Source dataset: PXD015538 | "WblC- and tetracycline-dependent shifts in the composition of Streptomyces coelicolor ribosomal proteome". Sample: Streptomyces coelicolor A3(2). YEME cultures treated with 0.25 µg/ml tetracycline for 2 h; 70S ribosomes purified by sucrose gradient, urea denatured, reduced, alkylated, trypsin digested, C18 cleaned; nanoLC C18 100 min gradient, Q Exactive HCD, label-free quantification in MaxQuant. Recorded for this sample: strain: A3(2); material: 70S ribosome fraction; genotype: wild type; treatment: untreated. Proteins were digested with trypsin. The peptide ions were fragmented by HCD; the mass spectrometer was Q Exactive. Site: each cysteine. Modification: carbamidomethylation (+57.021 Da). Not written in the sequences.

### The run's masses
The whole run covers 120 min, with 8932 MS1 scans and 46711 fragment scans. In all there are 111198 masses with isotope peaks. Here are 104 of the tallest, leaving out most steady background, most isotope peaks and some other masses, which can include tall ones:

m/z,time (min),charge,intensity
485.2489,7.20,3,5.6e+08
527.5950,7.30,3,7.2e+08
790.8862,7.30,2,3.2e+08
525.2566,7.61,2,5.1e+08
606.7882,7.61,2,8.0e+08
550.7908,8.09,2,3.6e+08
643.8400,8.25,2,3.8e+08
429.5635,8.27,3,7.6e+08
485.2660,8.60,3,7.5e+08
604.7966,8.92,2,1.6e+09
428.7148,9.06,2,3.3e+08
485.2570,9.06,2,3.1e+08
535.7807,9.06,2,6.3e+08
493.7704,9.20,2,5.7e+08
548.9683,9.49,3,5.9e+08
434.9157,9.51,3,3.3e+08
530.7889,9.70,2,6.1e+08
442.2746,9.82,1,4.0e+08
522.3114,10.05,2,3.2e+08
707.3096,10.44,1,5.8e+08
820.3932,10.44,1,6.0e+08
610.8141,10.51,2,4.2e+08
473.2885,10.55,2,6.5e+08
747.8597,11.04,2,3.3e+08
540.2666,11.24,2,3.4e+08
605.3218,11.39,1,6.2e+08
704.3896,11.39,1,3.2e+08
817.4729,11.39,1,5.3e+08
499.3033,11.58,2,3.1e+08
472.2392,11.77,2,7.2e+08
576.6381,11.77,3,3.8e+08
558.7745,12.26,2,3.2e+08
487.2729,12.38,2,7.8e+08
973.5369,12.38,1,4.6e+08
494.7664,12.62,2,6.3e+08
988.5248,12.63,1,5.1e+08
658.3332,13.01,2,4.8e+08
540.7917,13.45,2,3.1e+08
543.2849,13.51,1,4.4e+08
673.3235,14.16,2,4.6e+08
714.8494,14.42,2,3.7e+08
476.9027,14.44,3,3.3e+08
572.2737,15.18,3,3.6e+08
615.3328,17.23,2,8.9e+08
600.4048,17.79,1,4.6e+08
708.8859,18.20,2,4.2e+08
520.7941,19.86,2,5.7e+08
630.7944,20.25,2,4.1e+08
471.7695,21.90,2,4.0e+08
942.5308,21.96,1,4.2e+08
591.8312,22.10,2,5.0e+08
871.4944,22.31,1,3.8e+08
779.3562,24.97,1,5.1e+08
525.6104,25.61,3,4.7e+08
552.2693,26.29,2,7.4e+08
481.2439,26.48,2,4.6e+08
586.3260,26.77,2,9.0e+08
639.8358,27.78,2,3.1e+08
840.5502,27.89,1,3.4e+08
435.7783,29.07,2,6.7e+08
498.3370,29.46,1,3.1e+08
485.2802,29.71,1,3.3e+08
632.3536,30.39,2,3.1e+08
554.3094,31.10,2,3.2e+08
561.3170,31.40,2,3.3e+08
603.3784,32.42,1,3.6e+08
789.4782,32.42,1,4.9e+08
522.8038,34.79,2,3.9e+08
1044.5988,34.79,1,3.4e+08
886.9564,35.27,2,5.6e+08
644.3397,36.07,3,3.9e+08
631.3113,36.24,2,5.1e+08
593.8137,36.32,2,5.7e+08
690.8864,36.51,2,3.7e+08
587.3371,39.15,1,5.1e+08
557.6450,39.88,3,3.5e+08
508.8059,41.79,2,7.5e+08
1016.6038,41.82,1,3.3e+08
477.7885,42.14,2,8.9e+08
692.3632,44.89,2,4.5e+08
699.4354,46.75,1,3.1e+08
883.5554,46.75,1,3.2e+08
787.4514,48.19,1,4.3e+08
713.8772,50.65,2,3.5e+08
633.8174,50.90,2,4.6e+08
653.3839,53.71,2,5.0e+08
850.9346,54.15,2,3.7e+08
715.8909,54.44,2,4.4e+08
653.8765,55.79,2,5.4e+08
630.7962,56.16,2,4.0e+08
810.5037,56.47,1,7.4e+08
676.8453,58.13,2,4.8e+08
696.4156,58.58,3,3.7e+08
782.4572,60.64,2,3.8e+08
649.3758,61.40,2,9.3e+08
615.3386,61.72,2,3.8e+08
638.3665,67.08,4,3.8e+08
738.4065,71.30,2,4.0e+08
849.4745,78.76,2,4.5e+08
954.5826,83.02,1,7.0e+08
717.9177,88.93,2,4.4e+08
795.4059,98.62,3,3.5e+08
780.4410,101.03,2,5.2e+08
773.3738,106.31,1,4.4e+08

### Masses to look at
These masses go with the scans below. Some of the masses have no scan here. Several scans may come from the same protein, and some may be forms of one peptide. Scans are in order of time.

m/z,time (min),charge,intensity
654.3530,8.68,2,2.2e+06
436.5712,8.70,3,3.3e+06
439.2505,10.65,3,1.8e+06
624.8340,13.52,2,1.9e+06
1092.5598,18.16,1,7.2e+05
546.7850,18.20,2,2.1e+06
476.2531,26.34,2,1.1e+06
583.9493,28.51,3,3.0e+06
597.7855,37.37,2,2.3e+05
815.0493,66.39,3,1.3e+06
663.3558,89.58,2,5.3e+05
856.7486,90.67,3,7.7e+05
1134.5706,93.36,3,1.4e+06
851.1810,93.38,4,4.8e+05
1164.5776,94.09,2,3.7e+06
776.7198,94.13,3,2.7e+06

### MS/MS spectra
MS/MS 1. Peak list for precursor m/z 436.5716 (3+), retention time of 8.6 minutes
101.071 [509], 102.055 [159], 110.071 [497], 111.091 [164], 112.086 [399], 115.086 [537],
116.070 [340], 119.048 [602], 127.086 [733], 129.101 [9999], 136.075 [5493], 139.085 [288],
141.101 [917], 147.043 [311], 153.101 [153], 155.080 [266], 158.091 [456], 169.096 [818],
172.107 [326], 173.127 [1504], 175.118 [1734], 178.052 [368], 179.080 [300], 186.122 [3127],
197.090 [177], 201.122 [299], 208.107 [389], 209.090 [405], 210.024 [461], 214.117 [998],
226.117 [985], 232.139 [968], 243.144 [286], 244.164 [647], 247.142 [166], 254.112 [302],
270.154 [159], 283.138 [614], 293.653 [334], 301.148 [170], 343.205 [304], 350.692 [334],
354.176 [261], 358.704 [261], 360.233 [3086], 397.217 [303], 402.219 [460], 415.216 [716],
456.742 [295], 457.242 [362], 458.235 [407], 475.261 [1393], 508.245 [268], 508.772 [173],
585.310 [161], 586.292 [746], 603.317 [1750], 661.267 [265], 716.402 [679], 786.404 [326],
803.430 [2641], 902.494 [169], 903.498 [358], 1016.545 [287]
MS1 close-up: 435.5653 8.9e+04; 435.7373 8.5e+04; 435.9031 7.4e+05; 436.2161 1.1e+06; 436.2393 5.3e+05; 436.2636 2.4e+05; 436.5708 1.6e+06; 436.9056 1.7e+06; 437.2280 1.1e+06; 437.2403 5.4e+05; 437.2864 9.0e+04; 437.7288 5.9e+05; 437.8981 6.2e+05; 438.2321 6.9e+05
Candidate sequences:
#1 YKNVSIQDKGR, probability 0.99
Peak labels: 175.118 -> y1, 232.139 -> y2, 360.233 -> y3, 475.261 -> y4, 603.317 -> y5, 716.402 -> y6, 358.704 -> y6^2+, 803.430 -> y7, 402.219 -> y7^2+, 902.494 -> y8, 1016.545 -> y9, 508.772 -> y9^2+, 158.091 -> y1-NH3, 343.205 -> y3-NH3, 172.107 -> y3-NH3^2+, 458.235 -> y4-NH3, 585.310 -> y5-H2O, 586.292 -> y5-NH3, 293.653 -> y5-NH3^2+, 786.404 -> y7-NH3, 173.127 -> internal SI-CO, 186.122 -> internal KG, 201.122 -> internal SI, 214.117 -> internal NV, 243.144 -> internal KN, 283.138 -> internal NVS-H2O, 301.148 -> internal NVS, 101.071 -> Q immonium, 112.086 -> R-NH3 immonium, 136.075 -> Y immonium

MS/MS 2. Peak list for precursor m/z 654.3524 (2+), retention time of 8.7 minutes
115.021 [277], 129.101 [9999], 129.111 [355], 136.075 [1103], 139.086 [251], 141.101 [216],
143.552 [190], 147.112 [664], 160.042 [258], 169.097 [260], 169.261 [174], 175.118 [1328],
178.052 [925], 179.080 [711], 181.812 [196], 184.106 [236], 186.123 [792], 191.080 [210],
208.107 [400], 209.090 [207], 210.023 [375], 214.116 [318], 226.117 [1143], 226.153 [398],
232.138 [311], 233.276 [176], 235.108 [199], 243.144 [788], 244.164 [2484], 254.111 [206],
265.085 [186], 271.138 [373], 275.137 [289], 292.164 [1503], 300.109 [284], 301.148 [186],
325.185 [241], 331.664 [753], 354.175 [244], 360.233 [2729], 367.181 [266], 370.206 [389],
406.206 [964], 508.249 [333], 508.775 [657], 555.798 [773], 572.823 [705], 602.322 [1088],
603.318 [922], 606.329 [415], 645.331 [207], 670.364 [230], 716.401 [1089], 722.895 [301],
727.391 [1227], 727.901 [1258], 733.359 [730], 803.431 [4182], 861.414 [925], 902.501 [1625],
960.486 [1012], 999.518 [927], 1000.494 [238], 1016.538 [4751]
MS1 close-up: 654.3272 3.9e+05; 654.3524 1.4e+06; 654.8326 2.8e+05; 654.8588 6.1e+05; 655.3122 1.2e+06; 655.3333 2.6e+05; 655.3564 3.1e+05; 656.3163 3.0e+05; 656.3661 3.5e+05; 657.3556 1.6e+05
Same neutral mass as scan 1, at another charge and at about the same time. Shared peaks include scan 1's y2, y3, y5, y6, y7, y8, y9 and y9^2+.
Candidate sequences:
#1 YKNVSIQDKGR, probability 0.99
Peak labels: 175.118 -> y1, 232.138 -> y2, 360.233 -> y3, 603.318 -> y5, 716.401 -> y6, 803.431 -> y7, 902.501 -> y8, 1016.538 -> y9, 508.775 -> y9^2+, 572.823 -> y10^2+, 292.164 -> b2, 406.206 -> b3, 999.518 -> y9-NH3, 275.137 -> b2-NH3, 186.123 -> internal KG, 214.116 -> internal NV, 243.144 -> internal KN, 301.148 -> internal NVS, 136.075 -> Y immonium

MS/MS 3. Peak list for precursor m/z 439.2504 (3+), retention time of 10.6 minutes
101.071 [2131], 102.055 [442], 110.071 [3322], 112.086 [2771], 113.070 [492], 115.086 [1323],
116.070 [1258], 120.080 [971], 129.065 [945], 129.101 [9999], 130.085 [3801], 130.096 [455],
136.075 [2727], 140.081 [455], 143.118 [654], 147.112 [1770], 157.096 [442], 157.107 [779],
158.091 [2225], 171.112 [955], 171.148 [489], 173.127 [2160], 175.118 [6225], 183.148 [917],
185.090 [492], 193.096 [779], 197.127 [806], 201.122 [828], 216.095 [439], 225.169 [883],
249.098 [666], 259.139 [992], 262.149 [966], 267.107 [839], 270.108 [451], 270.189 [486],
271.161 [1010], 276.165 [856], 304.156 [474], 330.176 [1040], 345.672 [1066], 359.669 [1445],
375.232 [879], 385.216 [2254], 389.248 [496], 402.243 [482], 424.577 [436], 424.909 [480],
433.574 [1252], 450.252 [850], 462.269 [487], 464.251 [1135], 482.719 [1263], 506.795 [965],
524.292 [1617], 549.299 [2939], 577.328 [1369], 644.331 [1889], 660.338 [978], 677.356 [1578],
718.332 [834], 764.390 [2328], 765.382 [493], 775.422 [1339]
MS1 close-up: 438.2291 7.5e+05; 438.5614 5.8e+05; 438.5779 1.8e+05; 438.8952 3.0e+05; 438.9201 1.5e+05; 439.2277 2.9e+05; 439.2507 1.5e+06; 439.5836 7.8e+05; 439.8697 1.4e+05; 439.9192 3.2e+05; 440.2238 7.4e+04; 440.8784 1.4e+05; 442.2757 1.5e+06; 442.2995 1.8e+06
Candidate sequences:
#1 RLDRPTSTITR, probability 0.99
Peak labels: 175.118 -> y1, 276.165 -> y2, 389.248 -> y3, 577.328 -> y5, 775.422 -> y7, 270.189 -> b2, 385.216 -> b3, 271.161 -> b4^2+, 464.251 -> b8^2+, 157.107 -> y1-H2O, 158.091 -> y1-NH3, 259.139 -> y2-NH3, 524.292 -> b4-NH3, 433.574 -> precursor-NH3^3+, 112.086 -> R-NH3 immonium

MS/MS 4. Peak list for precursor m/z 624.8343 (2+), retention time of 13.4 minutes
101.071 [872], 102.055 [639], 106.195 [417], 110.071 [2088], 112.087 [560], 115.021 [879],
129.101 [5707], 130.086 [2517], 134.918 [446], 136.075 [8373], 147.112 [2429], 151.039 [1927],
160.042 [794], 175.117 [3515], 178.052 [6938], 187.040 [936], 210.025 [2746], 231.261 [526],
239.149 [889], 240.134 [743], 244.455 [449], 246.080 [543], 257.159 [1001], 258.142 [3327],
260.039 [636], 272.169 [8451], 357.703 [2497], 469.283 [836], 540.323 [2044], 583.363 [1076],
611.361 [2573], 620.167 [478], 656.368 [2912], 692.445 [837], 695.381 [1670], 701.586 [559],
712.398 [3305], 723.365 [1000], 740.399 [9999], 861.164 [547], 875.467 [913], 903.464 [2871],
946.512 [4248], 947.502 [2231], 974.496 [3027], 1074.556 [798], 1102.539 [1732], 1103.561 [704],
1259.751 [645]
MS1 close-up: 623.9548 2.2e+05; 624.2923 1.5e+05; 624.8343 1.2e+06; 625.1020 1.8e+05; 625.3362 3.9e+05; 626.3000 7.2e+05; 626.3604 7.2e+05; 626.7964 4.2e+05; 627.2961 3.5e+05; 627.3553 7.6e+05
Candidate sequences:
#1 RAGIAAAEYAQK, probability 0.99
Peak labels: 147.112 -> y1, 469.283 -> b5, 540.323 -> b6, 611.361 -> b7, 740.399 -> b8, 903.464 -> b9, 974.496 -> b10, 129.101 -> y1-H2O, 130.086 -> y1-NH3, 257.159 -> y2-H2O, 258.142 -> y2-NH3, 1074.556 -> y11-H2O, 723.365 -> b8-NH3, 583.363 -> a7, 875.467 -> a9, 101.071 -> Q immonium, 102.055 -> E immonium, 112.087 -> R-NH3 immonium, 136.075 -> Y immonium

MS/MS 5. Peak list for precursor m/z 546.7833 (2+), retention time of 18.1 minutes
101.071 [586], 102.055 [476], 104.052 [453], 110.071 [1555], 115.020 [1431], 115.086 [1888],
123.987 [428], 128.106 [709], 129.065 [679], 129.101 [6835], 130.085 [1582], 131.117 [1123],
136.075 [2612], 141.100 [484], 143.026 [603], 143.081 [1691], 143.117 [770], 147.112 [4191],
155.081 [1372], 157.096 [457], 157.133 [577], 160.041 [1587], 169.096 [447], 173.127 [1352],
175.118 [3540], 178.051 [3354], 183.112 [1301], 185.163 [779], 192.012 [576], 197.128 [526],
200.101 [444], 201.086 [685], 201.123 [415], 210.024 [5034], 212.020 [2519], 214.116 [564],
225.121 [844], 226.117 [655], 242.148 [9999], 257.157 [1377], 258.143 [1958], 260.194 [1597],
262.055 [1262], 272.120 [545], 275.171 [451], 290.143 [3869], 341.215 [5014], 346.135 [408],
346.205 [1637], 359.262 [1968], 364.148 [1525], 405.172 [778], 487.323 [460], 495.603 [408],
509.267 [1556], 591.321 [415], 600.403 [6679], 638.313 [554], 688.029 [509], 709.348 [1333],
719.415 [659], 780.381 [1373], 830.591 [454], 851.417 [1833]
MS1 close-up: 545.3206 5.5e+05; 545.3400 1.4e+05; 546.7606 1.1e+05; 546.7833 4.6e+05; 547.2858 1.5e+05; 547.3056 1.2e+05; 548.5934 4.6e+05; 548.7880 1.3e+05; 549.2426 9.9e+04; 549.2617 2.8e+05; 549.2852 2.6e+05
Candidate sequences:
#1 AGIAAAEYAQK, probability 0.99
Peak labels: 147.112 -> y1, 275.171 -> y2, 346.205 -> y3, 509.267 -> y4, 638.313 -> y5, 709.348 -> y6, 780.381 -> y7, 851.417 -> y8, 129.065 -> b2, 242.148 -> b3, 129.101 -> y1-H2O, 130.085 -> y1-NH3, 257.157 -> y2-H2O, 258.143 -> y2-NH3, 101.071 -> a2, 214.116 -> internal AAA, 272.120 -> internal AAE, 346.135 -> internal AEY-H2O, 364.148 -> internal AEY, 102.055 -> E immonium, 136.075 -> Y immonium

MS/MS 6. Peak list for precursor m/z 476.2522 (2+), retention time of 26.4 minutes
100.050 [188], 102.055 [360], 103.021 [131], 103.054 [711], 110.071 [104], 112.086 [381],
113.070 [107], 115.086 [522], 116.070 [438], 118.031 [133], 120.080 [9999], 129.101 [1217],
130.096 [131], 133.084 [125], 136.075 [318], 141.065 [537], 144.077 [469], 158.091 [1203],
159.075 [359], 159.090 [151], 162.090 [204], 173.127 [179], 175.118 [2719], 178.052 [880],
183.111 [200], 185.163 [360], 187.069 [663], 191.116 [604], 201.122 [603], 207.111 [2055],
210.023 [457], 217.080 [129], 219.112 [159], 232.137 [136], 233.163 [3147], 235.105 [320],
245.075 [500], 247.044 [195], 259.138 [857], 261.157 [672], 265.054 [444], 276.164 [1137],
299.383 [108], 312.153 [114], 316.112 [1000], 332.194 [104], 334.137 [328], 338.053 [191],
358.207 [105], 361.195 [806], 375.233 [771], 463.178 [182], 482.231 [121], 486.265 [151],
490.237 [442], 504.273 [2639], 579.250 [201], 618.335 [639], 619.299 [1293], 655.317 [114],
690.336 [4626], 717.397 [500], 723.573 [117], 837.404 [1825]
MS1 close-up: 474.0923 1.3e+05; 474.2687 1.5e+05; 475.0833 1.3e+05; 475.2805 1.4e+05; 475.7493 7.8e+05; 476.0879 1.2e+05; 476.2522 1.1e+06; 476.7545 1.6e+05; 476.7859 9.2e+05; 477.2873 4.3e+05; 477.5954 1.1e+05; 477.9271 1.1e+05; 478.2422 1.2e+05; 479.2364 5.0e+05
Candidate sequences:
#1 IFADEVTR via the M+1 peak, probability 0.90
Peak labels: 175.118 -> y1, 276.164 -> y2, 375.233 -> y3, 504.273 -> y4, 619.299 -> y5, 690.336 -> y6, 837.404 -> y7, 261.157 -> b2, 332.194 -> b3, 158.091 -> y1-NH3, 259.138 -> y2-NH3, 358.207 -> y3-NH3, 486.265 -> y4-H2O, 233.163 -> a2, 159.075 -> internal AD-CO, 173.127 -> internal VT-CO, 183.111 -> internal VT-H2O, 187.069 -> internal AD, 191.116 -> internal FA-CO, 201.122 -> internal VT, 217.080 -> internal DE-CO, 219.112 -> internal FA, 245.075 -> internal DE, 316.112 -> internal ADE, 334.137 -> internal FAD, 463.178 -> internal FADE, 102.055 -> E immonium, 112.086 -> R-NH3 immonium, 120.080 -> F immonium

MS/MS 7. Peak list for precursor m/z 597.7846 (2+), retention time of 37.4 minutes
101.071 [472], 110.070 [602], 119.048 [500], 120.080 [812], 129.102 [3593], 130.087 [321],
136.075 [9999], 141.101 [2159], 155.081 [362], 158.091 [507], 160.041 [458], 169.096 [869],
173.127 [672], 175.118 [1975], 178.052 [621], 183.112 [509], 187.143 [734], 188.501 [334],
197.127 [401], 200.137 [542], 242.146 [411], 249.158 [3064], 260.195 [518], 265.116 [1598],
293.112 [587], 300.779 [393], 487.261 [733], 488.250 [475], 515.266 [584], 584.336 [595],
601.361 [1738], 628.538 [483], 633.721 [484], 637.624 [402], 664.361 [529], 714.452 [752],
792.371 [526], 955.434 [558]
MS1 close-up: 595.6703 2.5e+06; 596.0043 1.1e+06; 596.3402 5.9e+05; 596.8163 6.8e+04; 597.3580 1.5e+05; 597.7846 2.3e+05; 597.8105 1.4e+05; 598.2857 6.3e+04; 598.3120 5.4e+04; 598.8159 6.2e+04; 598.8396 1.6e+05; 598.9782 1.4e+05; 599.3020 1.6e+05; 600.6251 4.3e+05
Candidate sequences:
#1 APAYNYPGWR, probability 0.99
Peak labels: 175.118 -> y1, 515.266 -> y4, 792.371 -> y6, 955.434 -> y7, 169.096 -> b2, 158.091 -> y1-NH3, 141.101 -> a2, 155.081 -> internal PG, 136.075 -> Y immonium

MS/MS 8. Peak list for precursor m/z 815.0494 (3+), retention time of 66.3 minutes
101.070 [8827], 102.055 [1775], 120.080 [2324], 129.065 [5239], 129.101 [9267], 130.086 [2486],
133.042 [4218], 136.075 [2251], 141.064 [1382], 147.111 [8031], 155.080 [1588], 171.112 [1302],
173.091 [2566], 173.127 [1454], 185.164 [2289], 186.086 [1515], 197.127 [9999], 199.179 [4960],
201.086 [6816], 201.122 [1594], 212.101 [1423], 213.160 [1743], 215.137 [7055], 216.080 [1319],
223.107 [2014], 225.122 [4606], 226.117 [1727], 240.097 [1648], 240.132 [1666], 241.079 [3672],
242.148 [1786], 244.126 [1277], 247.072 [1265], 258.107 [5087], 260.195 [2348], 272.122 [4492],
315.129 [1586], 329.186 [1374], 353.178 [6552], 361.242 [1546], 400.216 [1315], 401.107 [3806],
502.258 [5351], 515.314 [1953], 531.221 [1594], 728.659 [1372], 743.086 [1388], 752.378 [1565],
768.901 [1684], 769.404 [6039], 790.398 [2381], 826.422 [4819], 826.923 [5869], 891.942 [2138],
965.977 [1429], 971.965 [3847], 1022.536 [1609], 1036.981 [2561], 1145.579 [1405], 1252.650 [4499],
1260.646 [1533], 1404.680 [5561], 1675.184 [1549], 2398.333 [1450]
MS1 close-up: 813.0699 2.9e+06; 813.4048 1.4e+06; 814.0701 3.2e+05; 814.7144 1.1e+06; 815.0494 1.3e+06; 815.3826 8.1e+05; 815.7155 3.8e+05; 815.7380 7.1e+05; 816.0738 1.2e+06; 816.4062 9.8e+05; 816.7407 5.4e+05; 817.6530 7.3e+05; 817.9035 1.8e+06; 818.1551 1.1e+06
Candidate sequences:
#1 ELQECMDANVMVFRTEQTIK via the M+1 peak, probability 0.85
Peak labels: 147.111 -> y1, 260.195 -> y2, 361.242 -> y3, 1252.650 -> y10, 768.901 -> y13^2+, 826.422 -> y14^2+, 891.942 -> y15^2+, 971.965 -> y16^2+, 129.101 -> y1-H2O, 130.086 -> y1-NH3, 225.122 -> b2-H2O, 353.178 -> b3-H2O, 102.055 -> a1, 215.137 -> a2, 531.221 -> internal LQEC, 101.070 -> Q immonium, 120.080 -> F immonium, 133.042 -> C(cam) immonium, 769.404 -> y13^2+ isotope, 826.923 -> y14^2+ isotope

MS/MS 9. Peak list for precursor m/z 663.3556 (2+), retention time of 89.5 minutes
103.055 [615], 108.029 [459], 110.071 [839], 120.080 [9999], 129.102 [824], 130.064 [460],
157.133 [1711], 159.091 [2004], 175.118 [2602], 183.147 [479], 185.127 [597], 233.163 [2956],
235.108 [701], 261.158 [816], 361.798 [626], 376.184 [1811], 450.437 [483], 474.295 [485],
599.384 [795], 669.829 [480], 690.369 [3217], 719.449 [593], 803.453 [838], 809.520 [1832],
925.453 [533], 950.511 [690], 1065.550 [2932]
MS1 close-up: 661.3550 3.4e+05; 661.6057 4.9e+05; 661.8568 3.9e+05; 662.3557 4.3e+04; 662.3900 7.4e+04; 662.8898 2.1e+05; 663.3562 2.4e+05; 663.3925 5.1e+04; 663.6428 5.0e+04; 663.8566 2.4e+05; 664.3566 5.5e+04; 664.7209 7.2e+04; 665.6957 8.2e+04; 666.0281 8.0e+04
Candidate sequences:
#1 FLDFISESIVR, probability 0.99
Peak labels: 175.118 -> y1, 474.295 -> y4, 690.369 -> y6, 803.453 -> y7, 950.511 -> y8, 1065.550 -> y9, 261.158 -> b2, 376.184 -> b3, 233.163 -> a2, 120.080 -> F immonium

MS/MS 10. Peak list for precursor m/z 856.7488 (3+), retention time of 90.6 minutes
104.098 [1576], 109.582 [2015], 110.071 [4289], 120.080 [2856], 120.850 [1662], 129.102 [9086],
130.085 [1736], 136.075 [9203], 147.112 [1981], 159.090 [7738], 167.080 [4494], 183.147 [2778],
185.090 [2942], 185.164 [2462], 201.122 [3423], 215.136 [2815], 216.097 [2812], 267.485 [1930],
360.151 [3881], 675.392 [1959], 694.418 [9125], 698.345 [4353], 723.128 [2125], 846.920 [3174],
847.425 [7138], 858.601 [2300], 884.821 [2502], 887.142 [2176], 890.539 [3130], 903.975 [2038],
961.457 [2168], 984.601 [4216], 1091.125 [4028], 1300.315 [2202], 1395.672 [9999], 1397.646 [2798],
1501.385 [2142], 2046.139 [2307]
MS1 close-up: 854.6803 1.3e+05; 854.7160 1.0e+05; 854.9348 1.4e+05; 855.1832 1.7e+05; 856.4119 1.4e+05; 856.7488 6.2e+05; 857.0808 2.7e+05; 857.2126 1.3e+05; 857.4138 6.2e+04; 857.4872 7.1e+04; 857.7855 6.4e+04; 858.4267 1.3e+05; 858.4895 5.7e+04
Candidate sequences:
#1 TNSGWTDLPSLPFDYDKELVGGR via the M+1 peak, probability 0.60
Peak labels: 1395.672 -> y12, 698.345 -> y12^2+, 846.920 -> y15^2+, 216.097 -> b2, 360.151 -> b4, 120.080 -> F immonium, 136.075 -> Y immonium, 159.090 -> W immonium, 847.425 -> y15^2+ isotope

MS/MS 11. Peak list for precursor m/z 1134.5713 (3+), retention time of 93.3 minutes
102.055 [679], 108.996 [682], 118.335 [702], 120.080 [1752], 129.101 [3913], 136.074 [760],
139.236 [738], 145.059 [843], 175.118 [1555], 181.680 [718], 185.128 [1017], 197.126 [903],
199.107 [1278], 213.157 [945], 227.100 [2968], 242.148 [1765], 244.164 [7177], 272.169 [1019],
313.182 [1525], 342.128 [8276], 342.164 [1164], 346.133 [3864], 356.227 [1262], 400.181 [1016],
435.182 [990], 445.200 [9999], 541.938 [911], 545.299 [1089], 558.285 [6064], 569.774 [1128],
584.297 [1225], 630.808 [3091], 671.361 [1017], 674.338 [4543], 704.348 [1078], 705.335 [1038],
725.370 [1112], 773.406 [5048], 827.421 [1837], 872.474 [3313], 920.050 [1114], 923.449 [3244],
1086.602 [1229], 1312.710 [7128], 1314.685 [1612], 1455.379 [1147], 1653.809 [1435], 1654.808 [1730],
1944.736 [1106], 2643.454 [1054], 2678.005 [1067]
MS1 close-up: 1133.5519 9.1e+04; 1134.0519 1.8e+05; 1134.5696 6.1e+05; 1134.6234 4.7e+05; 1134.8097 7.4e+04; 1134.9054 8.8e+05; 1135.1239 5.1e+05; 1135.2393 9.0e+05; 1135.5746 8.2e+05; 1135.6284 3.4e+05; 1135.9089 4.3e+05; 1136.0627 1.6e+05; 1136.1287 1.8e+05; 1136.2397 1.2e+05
Candidate sequences:
#1 AGIAAAEYAQKADFVELPEDPETLVVEQIER, probability 0.90
Peak labels: 175.118 -> y1, 545.299 -> y4, 674.338 -> y5, 773.406 -> y6, 872.474 -> y7, 1086.602 -> y9, 1312.710 -> y11, 1653.809 -> y14, 827.421 -> y14^2+, 242.148 -> b3, 313.182 -> b4, 584.297 -> b7, 630.808 -> b13^2+, 704.348 -> b14^2+, 923.449 -> b18^2+, 342.128 -> internal PED, 435.182 -> internal AAEY, 102.055 -> E immonium, 120.080 -> F immonium, 136.074 -> Y immonium, 1654.808 -> y14 isotope

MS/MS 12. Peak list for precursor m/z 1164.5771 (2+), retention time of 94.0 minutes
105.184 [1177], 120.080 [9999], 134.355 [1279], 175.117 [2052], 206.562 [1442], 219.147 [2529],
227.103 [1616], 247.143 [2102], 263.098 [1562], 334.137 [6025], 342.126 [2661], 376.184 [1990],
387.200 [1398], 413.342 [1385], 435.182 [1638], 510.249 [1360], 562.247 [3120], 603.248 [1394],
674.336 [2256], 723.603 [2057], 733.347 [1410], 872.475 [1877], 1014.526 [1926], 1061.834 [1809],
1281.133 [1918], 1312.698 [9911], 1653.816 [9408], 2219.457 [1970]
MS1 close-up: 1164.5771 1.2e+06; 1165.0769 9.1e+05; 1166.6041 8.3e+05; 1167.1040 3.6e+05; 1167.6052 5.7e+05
Against scan 11, this peptide measures about 1073.55 Da lighter. Recurring here: scan 11's y1, y5, y7, y11 and y14.
Candidate sequences:
#1 ADFVELPEDPETLVVEQIER, probability 0.90
Peak labels: 175.117 -> y1, 674.336 -> y5, 872.475 -> y7, 1312.698 -> y11, 1653.816 -> y14, 334.137 -> b3, 562.247 -> b5, 219.147 -> internal FV-CO, 247.143 -> internal FV, 263.098 -> internal DF, 342.126 -> internal PED, 376.184 -> internal FVE, 120.080 -> F immonium

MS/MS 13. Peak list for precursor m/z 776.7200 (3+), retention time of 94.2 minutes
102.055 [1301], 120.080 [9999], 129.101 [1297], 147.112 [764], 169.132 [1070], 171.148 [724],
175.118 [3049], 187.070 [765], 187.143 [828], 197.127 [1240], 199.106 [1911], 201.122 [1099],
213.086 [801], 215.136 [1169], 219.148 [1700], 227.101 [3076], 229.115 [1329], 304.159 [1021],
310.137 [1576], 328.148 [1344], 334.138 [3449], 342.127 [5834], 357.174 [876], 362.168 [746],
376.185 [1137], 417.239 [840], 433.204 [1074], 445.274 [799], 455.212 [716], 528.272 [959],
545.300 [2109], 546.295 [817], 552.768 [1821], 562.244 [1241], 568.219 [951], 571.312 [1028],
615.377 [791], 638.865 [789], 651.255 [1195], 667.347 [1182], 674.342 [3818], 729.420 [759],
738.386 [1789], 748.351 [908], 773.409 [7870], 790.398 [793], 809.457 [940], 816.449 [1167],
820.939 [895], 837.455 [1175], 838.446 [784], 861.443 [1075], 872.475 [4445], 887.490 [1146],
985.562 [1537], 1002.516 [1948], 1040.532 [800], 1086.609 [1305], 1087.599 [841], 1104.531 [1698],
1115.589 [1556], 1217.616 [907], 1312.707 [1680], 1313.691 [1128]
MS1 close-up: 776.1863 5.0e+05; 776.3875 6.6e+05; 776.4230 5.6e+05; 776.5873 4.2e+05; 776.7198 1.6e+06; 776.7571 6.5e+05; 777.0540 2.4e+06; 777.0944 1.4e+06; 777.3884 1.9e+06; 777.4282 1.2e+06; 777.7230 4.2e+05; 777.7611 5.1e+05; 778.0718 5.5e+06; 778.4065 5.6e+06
Same neutral mass as scan 12, in a different charge state and at about the same time. Recurring here: scan 12's b3, b5, y1, y5, y7 and y11.
Candidate sequences:
#1 ADFVELPEDPETLVVEQIER, probability 0.99
Peak labels: 175.118 -> y1, 304.159 -> y2, 417.239 -> y3, 545.300 -> y4, 674.342 -> y5, 773.409 -> y6, 872.475 -> y7, 985.562 -> y8, 1086.609 -> y9, 1312.707 -> y11, 187.070 -> b2, 334.138 -> b3, 433.204 -> b4, 562.244 -> b5, 528.272 -> y4-NH3, 187.143 -> internal TL-CO, 197.127 -> internal TL-H2O, 199.106 -> internal PE-CO, 201.122 -> internal VE-CO, 213.086 -> internal DP, 215.136 -> internal TL, 227.101 -> internal PE, 229.115 -> internal VE, 310.137 -> internal PET-H2O, 328.148 -> internal PET, 342.127 -> internal PED, 357.174 -> internal VEQ, 362.168 -> internal DFV, 376.185 -> internal FVE, 455.212 -> internal LPED, 568.219 -> internal PEDPE, 102.055 -> E immonium, 120.080 -> F immonium

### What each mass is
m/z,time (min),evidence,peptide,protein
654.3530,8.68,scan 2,YKNVSIQDKGR,dhsA
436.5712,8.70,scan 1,YKNVSIQDKGR,dhsA
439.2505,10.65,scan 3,RLDRPTSTITR,HTH arsR-type domain-containing protein (Q9F381)
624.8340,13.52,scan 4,RAGIAAAEYAQK,dhsA
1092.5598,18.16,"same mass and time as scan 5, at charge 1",AGIAAAEYAQK,dhsA
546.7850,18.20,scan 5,AGIAAAEYAQK,dhsA
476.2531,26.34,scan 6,IFADEVTR via the M+1 peak,-
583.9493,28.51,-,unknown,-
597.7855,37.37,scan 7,APAYNYPGWR,Secreted protein (Q9F2R8)
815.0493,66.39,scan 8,ELQECMDANVMVFRTEQTIK via the M+1 peak,dhsA
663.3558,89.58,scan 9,FLDFISESIVR,HTH arsR-type domain-containing protein (Q9F381)
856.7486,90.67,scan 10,TNSGWTDLPSLPFDYDKELVGGR via the M+1 peak (uncertain),"Secreted protein (Q9F2R8), if the peptide is right"
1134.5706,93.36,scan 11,AGIAAAEYAQKADFVELPEDPETLVVEQIER,dhsA
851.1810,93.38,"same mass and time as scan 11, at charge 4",AGIAAAEYAQKADFVELPEDPETLVVEQIER,dhsA
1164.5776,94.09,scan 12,ADFVELPEDPETLVVEQIER,dhsA
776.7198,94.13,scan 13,ADFVELPEDPETLVVEQIER,dhsA

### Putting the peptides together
- Scans 1, 2, 4, 5, 8, 11, 12 and 13: 6 peptides of Succinate dehydrogenase flavoprotein subunit (dhsA, Q9KZ90). These scans cover residues 409-440, 456-475 and 488-498 of its 584 residues.
- Scans 3 and 9: 2 peptides of HTH arsR-type domain-containing protein (SCO4407, Q9F381). These scans cover residues 30-40 and 213-223 of its 257 residues.